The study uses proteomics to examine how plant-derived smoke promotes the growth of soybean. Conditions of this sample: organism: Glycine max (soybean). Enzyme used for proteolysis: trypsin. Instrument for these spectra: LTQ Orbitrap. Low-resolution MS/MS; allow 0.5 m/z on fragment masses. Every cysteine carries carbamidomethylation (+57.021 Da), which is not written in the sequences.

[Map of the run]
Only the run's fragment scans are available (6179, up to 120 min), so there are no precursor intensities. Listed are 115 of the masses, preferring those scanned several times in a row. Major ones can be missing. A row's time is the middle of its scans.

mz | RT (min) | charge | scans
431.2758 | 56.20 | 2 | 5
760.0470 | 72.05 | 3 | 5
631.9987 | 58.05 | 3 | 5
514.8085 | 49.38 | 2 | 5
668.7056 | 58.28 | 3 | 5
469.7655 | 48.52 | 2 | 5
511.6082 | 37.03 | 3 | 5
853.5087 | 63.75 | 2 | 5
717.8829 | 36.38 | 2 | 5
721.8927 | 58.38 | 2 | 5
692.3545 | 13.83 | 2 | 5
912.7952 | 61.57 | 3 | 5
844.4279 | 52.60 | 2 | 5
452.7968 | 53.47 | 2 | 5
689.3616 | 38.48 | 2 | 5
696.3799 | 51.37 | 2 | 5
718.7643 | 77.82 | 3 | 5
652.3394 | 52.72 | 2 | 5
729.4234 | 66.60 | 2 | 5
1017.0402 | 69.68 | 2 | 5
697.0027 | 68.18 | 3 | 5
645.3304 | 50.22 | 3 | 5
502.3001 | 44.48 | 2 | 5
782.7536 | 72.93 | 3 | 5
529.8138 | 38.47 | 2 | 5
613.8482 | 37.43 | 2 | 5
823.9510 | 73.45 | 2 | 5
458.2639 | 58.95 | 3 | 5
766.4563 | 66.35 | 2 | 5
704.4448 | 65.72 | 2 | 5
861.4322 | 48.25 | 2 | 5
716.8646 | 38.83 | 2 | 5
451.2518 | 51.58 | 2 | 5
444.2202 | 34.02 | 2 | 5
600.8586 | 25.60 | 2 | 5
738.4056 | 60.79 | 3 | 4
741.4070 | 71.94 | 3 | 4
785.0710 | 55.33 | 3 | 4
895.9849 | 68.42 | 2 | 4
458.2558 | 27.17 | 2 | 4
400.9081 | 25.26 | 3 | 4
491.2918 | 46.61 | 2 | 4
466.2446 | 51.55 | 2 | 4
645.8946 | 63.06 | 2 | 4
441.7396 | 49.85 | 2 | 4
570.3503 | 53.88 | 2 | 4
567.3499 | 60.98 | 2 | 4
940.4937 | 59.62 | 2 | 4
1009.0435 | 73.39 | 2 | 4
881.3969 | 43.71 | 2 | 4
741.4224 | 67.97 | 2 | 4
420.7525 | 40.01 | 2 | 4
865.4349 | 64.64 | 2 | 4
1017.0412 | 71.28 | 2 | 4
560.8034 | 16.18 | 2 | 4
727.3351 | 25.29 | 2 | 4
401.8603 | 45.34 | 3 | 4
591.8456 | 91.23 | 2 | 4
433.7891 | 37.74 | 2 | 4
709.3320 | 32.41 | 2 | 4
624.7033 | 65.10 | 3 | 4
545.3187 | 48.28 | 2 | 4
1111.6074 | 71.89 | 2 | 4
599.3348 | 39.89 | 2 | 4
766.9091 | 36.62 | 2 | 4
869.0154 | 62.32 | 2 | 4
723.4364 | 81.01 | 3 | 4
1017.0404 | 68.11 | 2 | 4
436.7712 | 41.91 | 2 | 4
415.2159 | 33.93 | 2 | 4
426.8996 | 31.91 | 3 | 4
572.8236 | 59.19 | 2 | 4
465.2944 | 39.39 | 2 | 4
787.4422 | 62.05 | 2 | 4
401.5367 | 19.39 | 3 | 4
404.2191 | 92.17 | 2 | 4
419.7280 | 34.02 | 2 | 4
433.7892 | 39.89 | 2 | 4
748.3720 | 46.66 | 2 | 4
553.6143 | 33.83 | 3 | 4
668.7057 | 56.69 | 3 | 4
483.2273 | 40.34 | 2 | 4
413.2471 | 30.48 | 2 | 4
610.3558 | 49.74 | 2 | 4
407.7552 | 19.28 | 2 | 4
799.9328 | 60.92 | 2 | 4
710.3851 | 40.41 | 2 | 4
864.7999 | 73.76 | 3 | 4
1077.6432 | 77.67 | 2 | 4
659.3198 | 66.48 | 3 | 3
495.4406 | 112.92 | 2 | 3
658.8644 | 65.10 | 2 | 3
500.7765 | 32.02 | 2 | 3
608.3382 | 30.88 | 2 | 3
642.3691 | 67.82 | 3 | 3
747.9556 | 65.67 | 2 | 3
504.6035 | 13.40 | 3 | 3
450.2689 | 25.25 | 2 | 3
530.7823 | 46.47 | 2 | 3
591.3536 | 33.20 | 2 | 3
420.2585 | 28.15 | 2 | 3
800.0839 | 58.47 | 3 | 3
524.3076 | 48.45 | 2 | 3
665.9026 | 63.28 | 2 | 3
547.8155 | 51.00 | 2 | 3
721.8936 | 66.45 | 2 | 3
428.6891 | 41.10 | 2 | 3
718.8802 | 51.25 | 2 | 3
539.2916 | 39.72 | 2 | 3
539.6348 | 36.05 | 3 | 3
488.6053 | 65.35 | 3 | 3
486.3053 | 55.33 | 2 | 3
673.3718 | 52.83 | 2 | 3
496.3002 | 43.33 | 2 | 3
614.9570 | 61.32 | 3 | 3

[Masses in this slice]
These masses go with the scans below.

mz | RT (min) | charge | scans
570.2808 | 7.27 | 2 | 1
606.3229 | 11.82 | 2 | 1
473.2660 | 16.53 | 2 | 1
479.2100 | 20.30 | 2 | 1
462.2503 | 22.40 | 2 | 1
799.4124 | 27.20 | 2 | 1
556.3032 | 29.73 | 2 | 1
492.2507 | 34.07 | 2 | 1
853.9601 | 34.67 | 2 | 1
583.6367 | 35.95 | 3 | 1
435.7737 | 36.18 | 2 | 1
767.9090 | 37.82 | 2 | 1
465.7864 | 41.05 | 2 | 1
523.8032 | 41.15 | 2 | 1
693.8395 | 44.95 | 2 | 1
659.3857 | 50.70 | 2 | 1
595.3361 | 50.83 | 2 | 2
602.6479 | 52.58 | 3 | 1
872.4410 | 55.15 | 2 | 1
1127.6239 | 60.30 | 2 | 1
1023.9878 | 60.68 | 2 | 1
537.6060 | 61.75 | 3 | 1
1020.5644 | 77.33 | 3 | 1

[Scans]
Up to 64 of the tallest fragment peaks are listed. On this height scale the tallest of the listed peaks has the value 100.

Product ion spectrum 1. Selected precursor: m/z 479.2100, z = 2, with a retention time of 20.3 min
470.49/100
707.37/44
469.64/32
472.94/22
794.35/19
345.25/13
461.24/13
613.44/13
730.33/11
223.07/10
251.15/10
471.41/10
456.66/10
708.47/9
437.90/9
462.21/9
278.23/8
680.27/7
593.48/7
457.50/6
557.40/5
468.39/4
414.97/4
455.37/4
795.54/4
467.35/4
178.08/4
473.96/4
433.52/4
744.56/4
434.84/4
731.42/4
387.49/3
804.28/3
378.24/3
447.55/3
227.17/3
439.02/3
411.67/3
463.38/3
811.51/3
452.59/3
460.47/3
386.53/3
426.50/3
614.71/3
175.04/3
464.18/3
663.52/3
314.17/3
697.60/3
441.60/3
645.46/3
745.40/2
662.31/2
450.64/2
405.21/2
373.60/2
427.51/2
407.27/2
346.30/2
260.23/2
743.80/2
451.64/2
Proposed sequence: YSNWEMK [99%]
Ion assignments: 223.07 a2; 251.15 b2; 260.23 y2-H2O; 278.23 y2; 345.25 y5-H2O++; 407.27 y3; 470.49 precursor-H2O++; 662.31 b5-H2O; 680.27 b5; 707.37 y5; 708.47 y5 iso1; 794.35 y6; 795.54 y6 iso1

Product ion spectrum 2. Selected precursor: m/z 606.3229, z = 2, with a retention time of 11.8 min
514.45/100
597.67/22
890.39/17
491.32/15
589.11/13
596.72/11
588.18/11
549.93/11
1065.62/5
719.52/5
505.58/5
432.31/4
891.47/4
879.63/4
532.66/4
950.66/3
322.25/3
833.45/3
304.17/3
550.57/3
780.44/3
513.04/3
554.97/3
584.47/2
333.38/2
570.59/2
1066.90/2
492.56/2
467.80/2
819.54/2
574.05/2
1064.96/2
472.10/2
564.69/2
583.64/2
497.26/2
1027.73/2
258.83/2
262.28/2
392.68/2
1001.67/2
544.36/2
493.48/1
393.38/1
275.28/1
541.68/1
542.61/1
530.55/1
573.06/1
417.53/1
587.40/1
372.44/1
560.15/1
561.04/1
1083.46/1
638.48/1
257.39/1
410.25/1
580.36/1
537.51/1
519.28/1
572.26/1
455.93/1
Proposed sequence: IAHGNSSIVADK [99%]
Ion assignments: 304.17 b3-H2O; 322.25 b3; 333.38 y3; 432.31 y4; 514.45 y10++; 549.93 y11++; 597.67 precursor-H2O++; 719.52 y7; 780.44 b8; 833.45 y8; 879.63 b9; 890.39 y9; 891.47 y9 iso1; 950.66 b10; 1065.62 b11

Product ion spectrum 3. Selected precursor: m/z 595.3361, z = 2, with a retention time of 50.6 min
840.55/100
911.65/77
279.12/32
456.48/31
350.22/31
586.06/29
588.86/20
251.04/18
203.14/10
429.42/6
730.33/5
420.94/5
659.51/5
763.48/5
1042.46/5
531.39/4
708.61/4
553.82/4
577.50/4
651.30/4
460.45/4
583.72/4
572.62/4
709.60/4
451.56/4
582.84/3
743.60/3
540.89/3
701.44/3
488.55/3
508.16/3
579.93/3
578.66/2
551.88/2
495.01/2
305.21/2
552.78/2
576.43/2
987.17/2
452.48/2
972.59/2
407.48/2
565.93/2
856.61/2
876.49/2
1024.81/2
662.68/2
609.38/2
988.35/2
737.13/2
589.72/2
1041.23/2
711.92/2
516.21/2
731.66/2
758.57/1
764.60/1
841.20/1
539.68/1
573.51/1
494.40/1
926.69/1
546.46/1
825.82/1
Proposed sequence: FMAPVLAEIAK [99%]
Ion assignments: 251.04 a2; 279.12 b2; 350.22 b3; 420.94 y8++; 429.42 b4-H2O; 456.48 y9++; 460.45 y4; 531.39 y5; 586.06 precursor-H2O++; 659.51 b6; 730.33 b7; 743.60 y7; 840.55 y8; 911.65 y9; 972.59 b9

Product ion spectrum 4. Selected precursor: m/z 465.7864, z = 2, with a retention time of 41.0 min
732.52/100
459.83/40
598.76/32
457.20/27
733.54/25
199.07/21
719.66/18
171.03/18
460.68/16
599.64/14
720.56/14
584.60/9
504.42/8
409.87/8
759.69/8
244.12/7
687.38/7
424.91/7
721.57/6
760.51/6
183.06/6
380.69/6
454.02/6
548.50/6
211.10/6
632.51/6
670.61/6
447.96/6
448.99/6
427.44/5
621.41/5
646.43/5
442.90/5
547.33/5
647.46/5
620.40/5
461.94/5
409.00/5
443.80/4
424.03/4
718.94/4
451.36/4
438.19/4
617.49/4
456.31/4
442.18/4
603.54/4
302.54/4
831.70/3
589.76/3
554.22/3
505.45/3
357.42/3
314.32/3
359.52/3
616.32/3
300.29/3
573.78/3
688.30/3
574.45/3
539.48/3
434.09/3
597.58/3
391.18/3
Proposed sequence: VVDIFIPK [99%]
Ion assignments: 171.03 a2; 199.07 b2; 244.12 y2; 504.42 y4; 505.45 y4 iso1; 574.45 b5; 687.38 b6; 688.30 b6 iso1; 732.52 y6; 733.54 y6 iso1

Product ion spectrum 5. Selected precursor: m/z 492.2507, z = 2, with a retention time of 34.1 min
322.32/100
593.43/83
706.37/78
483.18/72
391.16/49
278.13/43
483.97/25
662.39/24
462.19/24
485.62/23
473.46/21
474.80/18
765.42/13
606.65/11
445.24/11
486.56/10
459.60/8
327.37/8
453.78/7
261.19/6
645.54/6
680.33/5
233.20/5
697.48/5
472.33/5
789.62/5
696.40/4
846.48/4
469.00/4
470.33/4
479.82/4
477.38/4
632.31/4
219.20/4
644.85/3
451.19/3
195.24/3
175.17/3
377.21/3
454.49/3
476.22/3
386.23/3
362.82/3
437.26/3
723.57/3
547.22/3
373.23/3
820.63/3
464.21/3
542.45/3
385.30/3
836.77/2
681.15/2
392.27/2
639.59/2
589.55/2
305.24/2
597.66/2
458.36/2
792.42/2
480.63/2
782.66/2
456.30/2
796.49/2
Proposed sequence: YNLVGDFR [98%]
Ion assignments: 175.17 y1; 261.19 b2-NH3; 278.13 b2; 305.24 y2-NH3; 322.32 y2; 373.23 b3-H2O; 391.16 b3; 392.27 b3 iso1; 437.26 y3; 472.33 b4-H2O; 473.46 b4-NH3; 476.22 y4-H2O; 483.18 precursor-H2O++; 547.22 b5; 593.43 y5; 662.39 b6; 706.37 y6; 792.42 b7-NH3

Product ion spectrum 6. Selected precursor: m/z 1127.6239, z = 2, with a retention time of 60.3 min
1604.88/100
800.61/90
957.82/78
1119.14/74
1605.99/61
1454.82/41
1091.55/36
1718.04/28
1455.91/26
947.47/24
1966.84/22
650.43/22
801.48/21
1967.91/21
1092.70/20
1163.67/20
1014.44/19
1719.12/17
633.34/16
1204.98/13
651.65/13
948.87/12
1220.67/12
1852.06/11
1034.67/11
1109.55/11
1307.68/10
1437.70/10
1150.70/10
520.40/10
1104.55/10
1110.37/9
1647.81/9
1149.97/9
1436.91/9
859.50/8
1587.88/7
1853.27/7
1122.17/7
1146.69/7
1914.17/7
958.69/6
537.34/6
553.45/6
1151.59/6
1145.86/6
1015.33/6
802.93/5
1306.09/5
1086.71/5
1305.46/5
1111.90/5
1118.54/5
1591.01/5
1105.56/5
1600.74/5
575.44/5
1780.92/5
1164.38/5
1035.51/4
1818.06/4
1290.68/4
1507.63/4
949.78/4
Proposed sequence: LNLPVLPTTTIGSFPQTADLR [99%]
Ion assignments: 520.40 b5-NH3; 537.34 b5; 575.44 y5; 633.34 b6-NH3; 650.43 b6; 800.61 y7; 801.48 y7 iso1; 802.93 y15++; 859.50 y16++; 947.47 y8; 957.82 y18++; 1014.44 y19++; 1034.67 y9; 1035.51 y9 iso1; 1091.55 y10; 1092.70 y10 iso1; 1118.54 precursor-H2O++; 1146.69 b11-NH3; 1163.67 b11; 1220.67 b12; 1290.68 b13-NH3; 1307.68 b13; 1436.91 b14-H2O; 1454.82 b14; 1455.91 b14 iso1; 1507.63 y14; 1587.88 y15-NH3; 1604.88 y15; 1605.99 y15 iso1; 1718.04 y16; 1719.12 y16 iso1; 1780.92 b17; 1852.06 b18; 1914.17 y18

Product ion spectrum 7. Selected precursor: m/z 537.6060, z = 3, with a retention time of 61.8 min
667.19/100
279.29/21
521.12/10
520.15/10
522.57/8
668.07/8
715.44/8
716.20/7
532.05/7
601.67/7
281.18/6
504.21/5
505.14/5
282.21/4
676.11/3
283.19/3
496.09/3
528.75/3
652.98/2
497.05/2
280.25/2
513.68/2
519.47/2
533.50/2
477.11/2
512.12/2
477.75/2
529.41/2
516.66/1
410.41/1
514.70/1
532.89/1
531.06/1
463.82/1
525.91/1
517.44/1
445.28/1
Proposed sequence: LFLLDHHDPIMPY [99%]
Ion assignments: 279.29 y2; 667.19 b11++; 676.11 y11++; 715.44 b12++

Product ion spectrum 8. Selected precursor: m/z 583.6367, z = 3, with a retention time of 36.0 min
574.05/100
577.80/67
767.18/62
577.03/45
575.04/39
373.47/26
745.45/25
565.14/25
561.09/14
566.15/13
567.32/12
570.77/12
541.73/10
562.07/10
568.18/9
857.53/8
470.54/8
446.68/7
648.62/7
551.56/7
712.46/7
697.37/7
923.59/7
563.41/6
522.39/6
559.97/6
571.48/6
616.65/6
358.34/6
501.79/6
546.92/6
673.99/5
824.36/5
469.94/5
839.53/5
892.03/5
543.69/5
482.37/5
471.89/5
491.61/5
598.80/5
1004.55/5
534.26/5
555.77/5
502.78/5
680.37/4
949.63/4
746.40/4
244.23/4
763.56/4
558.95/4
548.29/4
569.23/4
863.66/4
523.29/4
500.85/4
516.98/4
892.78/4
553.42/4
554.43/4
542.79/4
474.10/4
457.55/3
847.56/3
Proposed sequence: TDGENVLQFPPPHVAK [99%]
Ion assignments: 373.47 y7++; 577.80 precursor-H2O+++; 673.99 y12++; 712.46 b7-NH3; 745.45 y7; 746.40 y7 iso1; 767.18 y14++; 857.53 b8; 892.78 y8; 1004.55 b9

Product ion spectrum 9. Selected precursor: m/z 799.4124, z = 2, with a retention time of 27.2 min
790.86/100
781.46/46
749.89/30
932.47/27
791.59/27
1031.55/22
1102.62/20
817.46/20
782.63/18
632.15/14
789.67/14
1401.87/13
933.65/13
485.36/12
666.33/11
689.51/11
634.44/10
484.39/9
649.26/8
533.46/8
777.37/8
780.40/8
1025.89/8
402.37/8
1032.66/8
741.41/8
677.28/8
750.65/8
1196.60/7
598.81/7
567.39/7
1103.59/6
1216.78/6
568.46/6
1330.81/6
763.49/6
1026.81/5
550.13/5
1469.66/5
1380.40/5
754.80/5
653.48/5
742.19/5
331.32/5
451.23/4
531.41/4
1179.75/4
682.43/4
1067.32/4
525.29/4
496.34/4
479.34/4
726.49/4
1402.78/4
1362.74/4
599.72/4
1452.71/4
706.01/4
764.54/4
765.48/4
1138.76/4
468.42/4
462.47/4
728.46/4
Proposed sequence: VPANNAVDQSAEALAK [99%]
Ion assignments: 331.32 y3; 402.37 y4; 468.42 a5; 479.34 b5-NH3; 496.34 b5; 531.41 y5; 567.39 b6; 649.26 b7-NH3; 666.33 b7; 689.51 y7; 749.89 y15++; 763.49 b8-H2O; 781.46 b8; 782.63 b8 iso1; 790.86 precursor-H2O++; 817.46 y8; 932.47 y9; 933.65 y9 iso1; 1031.55 y10; 1032.66 y10 iso1; 1102.62 y11; 1103.59 y11 iso1; 1196.60 b12; 1216.78 y12; 1330.81 y13; 1362.74 b14-H2O; 1401.87 y14; 1402.78 y14 iso1

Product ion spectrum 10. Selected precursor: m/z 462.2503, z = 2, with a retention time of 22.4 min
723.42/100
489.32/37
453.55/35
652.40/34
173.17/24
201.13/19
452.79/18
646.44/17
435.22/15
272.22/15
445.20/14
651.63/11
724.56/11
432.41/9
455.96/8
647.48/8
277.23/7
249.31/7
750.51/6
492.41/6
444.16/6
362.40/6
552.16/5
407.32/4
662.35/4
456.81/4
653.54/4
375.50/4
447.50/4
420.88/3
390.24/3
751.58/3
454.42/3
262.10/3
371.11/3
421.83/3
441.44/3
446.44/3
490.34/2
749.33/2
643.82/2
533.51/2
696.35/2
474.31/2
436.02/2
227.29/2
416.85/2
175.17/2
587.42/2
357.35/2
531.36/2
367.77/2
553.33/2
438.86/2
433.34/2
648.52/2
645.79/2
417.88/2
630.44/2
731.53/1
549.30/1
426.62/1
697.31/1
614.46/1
Proposed sequence: SLAYGGLSR [99%]
Ion assignments: 173.17 a2; 175.17 y1; 201.13 b2; 262.10 y2; 272.22 b3; 432.41 y4; 433.34 y4 iso1; 435.22 b4; 436.02 b4 iso1; 453.55 precursor-H2O++; 474.31 b5-H2O; 489.32 y5; 490.34 y5 iso1; 492.41 b5; 549.30 b6; 652.40 y6; 653.54 y6 iso1; 662.35 b7; 723.42 y7; 724.56 y7 iso1; 749.33 b8

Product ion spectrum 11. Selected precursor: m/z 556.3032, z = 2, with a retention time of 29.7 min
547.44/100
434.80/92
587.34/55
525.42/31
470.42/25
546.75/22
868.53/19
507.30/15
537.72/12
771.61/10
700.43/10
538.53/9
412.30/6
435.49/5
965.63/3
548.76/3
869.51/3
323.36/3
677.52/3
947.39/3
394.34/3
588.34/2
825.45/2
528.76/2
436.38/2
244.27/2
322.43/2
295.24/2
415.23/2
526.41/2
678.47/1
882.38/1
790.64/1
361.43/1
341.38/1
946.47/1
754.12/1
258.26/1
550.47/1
Proposed sequence: GDAPALPETLK [99%]
Ion assignments: 323.36 b4-H2O; 394.34 b5-H2O; 412.30 b5; 434.80 y8++; 470.42 y9++; 507.30 b6-H2O; 525.42 b6; 526.41 b6 iso1; 547.44 precursor-H2O++; 587.34 y5; 588.34 y5 iso1; 700.43 y6; 771.61 y7; 868.53 y8; 869.51 y8 iso1; 965.63 b10

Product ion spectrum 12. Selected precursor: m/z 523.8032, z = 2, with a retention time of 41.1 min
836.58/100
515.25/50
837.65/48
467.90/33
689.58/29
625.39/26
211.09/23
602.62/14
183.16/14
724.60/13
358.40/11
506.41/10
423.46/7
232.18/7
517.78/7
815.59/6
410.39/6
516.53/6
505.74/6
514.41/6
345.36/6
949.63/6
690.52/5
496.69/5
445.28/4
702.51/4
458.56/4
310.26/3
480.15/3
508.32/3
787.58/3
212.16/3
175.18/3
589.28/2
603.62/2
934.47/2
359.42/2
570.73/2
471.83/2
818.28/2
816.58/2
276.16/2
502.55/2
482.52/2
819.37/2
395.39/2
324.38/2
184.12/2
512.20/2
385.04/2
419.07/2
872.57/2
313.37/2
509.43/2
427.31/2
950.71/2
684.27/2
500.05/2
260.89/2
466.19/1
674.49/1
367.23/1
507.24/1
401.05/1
Proposed sequence: PLFSSGLIGR [99%]
Ion assignments: 175.18 y1; 183.16 a2; 211.09 b2; 232.18 y2; 345.36 y3; 358.40 b3; 359.42 b3 iso1; 445.28 b4; 458.56 y4; 514.41 b5-H2O; 589.28 b6; 602.62 y6; 603.62 y6 iso1; 689.58 y7; 690.52 y7 iso1; 702.51 b7; 787.58 a8; 815.59 b8; 816.58 b8 iso1; 836.58 y8; 837.65 y8 iso1; 949.63 y9; 950.71 y9 iso1

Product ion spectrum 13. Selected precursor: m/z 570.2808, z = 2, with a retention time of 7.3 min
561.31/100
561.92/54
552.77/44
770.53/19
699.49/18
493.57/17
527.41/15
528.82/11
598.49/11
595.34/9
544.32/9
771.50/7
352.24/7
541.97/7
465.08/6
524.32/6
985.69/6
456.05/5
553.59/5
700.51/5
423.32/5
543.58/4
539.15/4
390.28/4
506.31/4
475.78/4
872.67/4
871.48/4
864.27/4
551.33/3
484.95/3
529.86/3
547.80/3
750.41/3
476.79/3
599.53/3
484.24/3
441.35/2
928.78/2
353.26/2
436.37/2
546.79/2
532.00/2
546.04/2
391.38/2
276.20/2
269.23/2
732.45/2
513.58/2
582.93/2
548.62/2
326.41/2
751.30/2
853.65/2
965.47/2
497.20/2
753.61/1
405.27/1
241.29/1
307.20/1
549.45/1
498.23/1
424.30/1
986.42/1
Proposed sequence: GPGGTATAHNTR [99%]
Ion assignments: 352.24 b5-H2O; 353.26 b5-H2O iso1; 390.28 y3; 423.32 b6-H2O; 424.30 b6-H2O iso1; 436.37 y8++; 441.35 b6; 493.57 y10++; 524.32 b7-H2O; 527.41 y4; 541.97 y11++; 561.31 precursor-H2O++; 595.34 b8-H2O; 598.49 y5; 599.53 y5 iso1; 699.49 y6; 700.51 y6 iso1; 750.41 b9; 751.30 b9 iso1; 770.53 y7; 771.50 y7 iso1; 871.48 y8; 928.78 y9; 985.69 y10

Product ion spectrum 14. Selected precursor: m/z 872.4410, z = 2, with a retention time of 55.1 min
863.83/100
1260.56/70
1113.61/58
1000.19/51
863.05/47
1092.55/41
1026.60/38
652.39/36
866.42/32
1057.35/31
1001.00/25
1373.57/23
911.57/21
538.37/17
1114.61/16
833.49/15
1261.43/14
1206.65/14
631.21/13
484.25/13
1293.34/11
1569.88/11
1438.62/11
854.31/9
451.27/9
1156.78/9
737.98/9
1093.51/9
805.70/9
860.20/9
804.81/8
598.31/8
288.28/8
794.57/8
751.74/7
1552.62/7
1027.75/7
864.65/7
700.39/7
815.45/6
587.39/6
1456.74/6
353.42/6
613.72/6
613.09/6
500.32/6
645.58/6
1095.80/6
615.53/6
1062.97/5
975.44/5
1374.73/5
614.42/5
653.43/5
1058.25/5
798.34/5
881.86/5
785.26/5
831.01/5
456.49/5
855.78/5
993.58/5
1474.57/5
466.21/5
Proposed sequence: VGITLFSDCVNSYLR [99%]
Ion assignments: 288.28 y2; 353.42 b4-H2O; 451.27 y3; 466.21 b5-H2O; 484.25 b5; 538.37 y4; 614.42 b6-NH3; 631.21 b6 or y10++; 652.39 y5; 653.43 y5 iso1; 700.39 b7-H2O; 737.98 y12++; 794.57 y13++; 815.45 b8-H2O; 833.49 b8; 863.83 precursor-H2O++; 911.57 y7; 975.44 b9-H2O; 993.58 b9; 1026.60 y8; 1027.75 y8 iso1; 1092.55 b10; 1093.51 b10 iso1; 1113.61 y9; 1114.61 y9 iso1; 1206.65 b11; 1260.56 y10; 1261.43 y10 iso1; 1373.57 y11; 1374.73 y11 iso1; 1438.62 b13-H2O; 1474.57 y12; 1569.88 b14

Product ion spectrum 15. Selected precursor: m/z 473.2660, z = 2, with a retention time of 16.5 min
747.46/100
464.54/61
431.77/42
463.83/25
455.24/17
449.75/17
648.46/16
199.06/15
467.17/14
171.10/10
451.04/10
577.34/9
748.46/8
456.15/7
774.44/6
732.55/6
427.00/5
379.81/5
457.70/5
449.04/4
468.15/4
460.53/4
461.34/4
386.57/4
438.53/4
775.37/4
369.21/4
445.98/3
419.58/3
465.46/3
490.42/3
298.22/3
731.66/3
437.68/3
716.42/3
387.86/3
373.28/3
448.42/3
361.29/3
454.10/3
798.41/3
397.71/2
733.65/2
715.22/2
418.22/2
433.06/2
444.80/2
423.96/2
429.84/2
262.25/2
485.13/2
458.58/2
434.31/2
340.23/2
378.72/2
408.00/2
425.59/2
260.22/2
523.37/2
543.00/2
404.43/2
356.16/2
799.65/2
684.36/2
Proposed sequence: VVVASVEDK [99%]
Ion assignments: 171.10 a2; 199.06 b2; 298.22 b3; 369.21 b4; 373.28 y3-H2O; 464.54 precursor-H2O++; 490.42 y4; 577.34 y5; 648.46 y6; 747.46 y7; 748.46 y7 iso1

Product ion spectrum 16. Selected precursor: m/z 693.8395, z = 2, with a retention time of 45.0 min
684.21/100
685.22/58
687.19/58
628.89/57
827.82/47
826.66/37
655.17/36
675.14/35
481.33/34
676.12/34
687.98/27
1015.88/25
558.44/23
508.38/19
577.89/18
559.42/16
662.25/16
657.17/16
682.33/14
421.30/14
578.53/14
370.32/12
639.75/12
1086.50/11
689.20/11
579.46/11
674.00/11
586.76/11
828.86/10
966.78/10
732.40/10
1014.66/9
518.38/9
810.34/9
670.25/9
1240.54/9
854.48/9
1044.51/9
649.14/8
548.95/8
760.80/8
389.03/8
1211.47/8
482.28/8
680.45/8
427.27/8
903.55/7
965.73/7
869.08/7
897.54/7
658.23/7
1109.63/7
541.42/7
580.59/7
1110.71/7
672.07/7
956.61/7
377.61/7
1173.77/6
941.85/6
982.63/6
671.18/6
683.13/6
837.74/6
Proposed sequence: TLQFLEFSNCK [99%]
Ion assignments: 421.30 y3; 508.38 y4; 655.17 y5; 732.40 b6; 897.54 y7; 966.78 b8; 1044.51 y8; 1240.54 b10

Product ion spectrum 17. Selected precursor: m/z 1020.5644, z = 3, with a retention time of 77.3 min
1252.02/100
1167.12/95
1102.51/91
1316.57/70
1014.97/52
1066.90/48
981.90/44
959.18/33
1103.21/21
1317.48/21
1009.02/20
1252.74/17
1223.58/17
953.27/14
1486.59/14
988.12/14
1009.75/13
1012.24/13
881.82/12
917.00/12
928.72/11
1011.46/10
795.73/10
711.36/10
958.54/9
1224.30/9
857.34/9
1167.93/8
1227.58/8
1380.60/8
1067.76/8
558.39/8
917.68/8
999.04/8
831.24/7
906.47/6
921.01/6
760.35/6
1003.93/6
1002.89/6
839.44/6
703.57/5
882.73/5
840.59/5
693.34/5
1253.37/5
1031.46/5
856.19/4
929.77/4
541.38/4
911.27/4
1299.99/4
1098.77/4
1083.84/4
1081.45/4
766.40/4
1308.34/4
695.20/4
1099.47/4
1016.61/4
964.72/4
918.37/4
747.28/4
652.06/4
Proposed sequence: VSNQEGLEAAVEATAALLNNAVKPVIVGGPK [99%]
Ion assignments: 558.39 b5; 703.57 y14++; 711.36 b7-NH3; 766.40 y8; 795.73 y16++; 831.24 y17++; 839.44 b8-H2O; 857.34 b8; 881.82 y18++; 917.00 y19++; 958.54 y29+++; 981.90 y20++; 1014.97 precursor-H2O+++; 1066.90 y22++; 1081.45 b11-NH3; 1102.51 y23++; 1167.12 y24++; 1223.58 y25++; 1227.58 b12; 1252.02 y26++; 1316.57 y27++

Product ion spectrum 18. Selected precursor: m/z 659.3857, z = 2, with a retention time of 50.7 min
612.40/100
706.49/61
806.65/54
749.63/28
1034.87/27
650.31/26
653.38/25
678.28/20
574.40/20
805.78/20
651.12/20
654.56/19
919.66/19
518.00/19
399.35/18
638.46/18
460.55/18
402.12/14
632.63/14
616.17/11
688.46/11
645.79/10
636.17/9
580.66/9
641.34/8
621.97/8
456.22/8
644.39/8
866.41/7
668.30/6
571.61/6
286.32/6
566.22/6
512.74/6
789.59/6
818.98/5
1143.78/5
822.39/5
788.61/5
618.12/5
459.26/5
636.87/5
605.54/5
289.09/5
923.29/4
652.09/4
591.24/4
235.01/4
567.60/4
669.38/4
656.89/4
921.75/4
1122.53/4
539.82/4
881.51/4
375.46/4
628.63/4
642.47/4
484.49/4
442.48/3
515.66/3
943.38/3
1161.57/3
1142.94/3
Proposed sequence: GLLDLGHPLLNR [99%]
Ion assignments: 289.09 y2; 375.46 y6++; 399.35 b4; 402.12 y3; 460.55 y8++; 484.49 a5; 518.00 y9++; 574.40 y10++; 612.40 y5; 621.97 y11-H2O++; 650.31 precursor-H2O++; 688.46 b7-H2O; 706.49 b7; 749.63 y6; 788.61 y7-H2O; 789.59 y7-NH3; 806.65 y7; 919.66 y8; 1034.87 y9; 1143.78 b11

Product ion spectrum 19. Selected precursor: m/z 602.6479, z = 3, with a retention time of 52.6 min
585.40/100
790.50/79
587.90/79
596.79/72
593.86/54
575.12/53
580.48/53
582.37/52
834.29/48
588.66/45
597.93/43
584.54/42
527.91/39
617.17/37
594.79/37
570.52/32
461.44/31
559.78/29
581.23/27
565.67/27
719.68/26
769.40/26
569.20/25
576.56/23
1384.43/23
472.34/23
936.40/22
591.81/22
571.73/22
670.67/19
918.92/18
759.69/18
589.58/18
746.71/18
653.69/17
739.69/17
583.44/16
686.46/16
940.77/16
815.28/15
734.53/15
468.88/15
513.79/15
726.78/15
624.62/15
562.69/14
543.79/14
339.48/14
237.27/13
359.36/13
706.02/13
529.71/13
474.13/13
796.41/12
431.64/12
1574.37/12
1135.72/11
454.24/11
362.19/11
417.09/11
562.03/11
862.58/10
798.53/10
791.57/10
Proposed sequence: unassigned

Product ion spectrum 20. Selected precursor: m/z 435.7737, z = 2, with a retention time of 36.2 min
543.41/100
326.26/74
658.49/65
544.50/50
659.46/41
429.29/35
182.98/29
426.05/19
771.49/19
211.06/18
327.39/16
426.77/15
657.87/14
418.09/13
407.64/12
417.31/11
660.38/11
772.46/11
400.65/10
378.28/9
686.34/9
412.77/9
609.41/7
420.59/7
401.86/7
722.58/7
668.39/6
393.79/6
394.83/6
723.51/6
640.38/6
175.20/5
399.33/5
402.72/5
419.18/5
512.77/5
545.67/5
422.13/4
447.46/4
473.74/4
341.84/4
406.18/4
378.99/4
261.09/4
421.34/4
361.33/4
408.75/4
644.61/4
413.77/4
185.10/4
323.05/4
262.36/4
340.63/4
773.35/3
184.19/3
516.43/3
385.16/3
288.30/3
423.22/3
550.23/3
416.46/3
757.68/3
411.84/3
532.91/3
Proposed sequence: unidentified

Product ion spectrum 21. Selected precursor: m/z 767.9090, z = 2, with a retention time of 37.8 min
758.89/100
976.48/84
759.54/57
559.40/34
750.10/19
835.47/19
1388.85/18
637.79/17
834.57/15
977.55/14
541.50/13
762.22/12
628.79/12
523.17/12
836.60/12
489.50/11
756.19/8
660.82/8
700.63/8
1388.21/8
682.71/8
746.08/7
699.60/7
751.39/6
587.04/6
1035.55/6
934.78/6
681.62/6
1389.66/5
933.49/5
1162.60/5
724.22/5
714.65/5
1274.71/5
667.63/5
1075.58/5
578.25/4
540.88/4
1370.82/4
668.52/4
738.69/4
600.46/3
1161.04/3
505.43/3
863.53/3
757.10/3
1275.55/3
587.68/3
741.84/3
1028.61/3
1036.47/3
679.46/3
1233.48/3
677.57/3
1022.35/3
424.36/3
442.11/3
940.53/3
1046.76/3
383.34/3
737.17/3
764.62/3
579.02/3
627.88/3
Proposed sequence: DVSASVPQYVTQIK [99%]
Ion assignments: 442.11 b5-H2O; 489.50 y4; 541.50 b6-H2O; 559.40 b6; 751.39 y6; 758.89 precursor-H2O++; 976.48 y8; 977.55 y8 iso1; 1028.61 b10-H2O; 1075.58 y9; 1162.60 y10; 1370.82 b13-H2O; 1388.85 b13; 1389.66 b13 iso1

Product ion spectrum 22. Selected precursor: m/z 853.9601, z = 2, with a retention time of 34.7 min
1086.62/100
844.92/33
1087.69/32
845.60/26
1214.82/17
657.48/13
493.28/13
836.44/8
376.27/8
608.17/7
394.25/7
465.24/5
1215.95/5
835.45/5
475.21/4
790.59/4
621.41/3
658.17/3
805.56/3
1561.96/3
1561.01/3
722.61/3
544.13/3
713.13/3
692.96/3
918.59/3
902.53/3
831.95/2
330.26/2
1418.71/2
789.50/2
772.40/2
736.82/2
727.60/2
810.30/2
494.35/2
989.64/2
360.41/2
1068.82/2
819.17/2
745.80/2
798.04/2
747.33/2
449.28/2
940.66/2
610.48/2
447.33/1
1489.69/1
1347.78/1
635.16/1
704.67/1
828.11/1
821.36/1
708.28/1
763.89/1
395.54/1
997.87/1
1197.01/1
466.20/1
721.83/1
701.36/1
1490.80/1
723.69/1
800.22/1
Proposed sequence: YTEVKPALTNMVAAAK [99%]
Ion assignments: 376.27 b3-H2O; 394.25 b3; 465.24 a4; 475.21 b4-H2O; 493.28 b4; 494.35 b4 iso1; 544.13 y11++; 608.17 y12++; 621.41 b5; 657.48 y13++; 713.13 y14-H2O++; 789.50 b7; 805.56 y8; 844.92 precursor-H2O++; 902.53 b8; 918.59 y9; 1086.62 y11; 1087.69 y11 iso1; 1214.82 y12; 1215.95 y12 iso1; 1347.78 b12; 1418.71 b13; 1561.01 b15; 1561.96 b15 iso1

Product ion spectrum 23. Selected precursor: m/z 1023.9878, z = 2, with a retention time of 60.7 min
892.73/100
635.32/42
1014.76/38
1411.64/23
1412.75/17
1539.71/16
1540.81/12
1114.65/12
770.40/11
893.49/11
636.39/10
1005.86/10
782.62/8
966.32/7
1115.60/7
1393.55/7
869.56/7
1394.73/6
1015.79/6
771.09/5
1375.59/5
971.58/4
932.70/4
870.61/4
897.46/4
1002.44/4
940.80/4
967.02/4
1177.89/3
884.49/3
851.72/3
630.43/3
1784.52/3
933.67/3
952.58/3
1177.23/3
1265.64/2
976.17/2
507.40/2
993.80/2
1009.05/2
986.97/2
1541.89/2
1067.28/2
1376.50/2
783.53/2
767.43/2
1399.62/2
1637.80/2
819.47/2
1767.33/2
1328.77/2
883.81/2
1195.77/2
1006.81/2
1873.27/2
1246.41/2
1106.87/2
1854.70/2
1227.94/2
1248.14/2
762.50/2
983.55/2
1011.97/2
Proposed sequence: DFPFPNTLSSASFPEFSR via the M+1 peak [99%]
Ion assignments: 507.40 b4; 635.32 y5; 636.39 y5 iso1; 770.40 y14++; 782.62 y6; 783.53 y6 iso1; 819.47 b7; 869.56 y7; 870.61 y7 iso1; 892.73 y16++; 932.70 b8; 933.67 b8 iso1; 940.80 y8; 966.32 y17++; 1002.44 b9-NH3; 1014.76 precursor-H2O++; 1114.65 y10; 1115.60 y10 iso1; 1177.89 b11; 1411.64 b13; 1412.75 b13 iso1; 1539.71 y14; 1540.81 y14 iso1; 1637.80 b15

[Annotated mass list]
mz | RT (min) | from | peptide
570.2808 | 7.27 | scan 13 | GPGGTATAHNTR
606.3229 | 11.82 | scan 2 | IAHGNSSIVADK
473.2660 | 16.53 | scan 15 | VVVASVEDK
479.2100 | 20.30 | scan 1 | YSNWEMK
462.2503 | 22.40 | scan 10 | SLAYGGLSR
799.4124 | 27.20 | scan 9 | VPANNAVDQSAEALAK
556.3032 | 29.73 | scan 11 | GDAPALPETLK
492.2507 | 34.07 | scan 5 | YNLVGDFR
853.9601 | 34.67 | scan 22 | YTEVKPALTNMVAAAK
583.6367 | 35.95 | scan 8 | TDGENVLQFPPPHVAK
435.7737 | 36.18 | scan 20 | no label
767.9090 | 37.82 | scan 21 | DVSASVPQYVTQIK
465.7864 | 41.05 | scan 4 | VVDIFIPK
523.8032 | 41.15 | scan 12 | PLFSSGLIGR
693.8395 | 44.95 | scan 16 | TLQFLEFSNCK
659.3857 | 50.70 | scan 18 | GLLDLGHPLLNR
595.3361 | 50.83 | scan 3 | FMAPVLAEIAK
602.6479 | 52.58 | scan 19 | no label
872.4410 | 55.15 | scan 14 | VGITLFSDCVNSYLR
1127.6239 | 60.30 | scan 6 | LNLPVLPTTTIGSFPQTADLR
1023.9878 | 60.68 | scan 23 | DFPFPNTLSSASFPEFSR via the M+1 peak
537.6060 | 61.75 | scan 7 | LFLLDHHDPIMPY
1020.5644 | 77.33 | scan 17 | VSNQEGLEAAVEATAALLNNAVKPVIVGGPK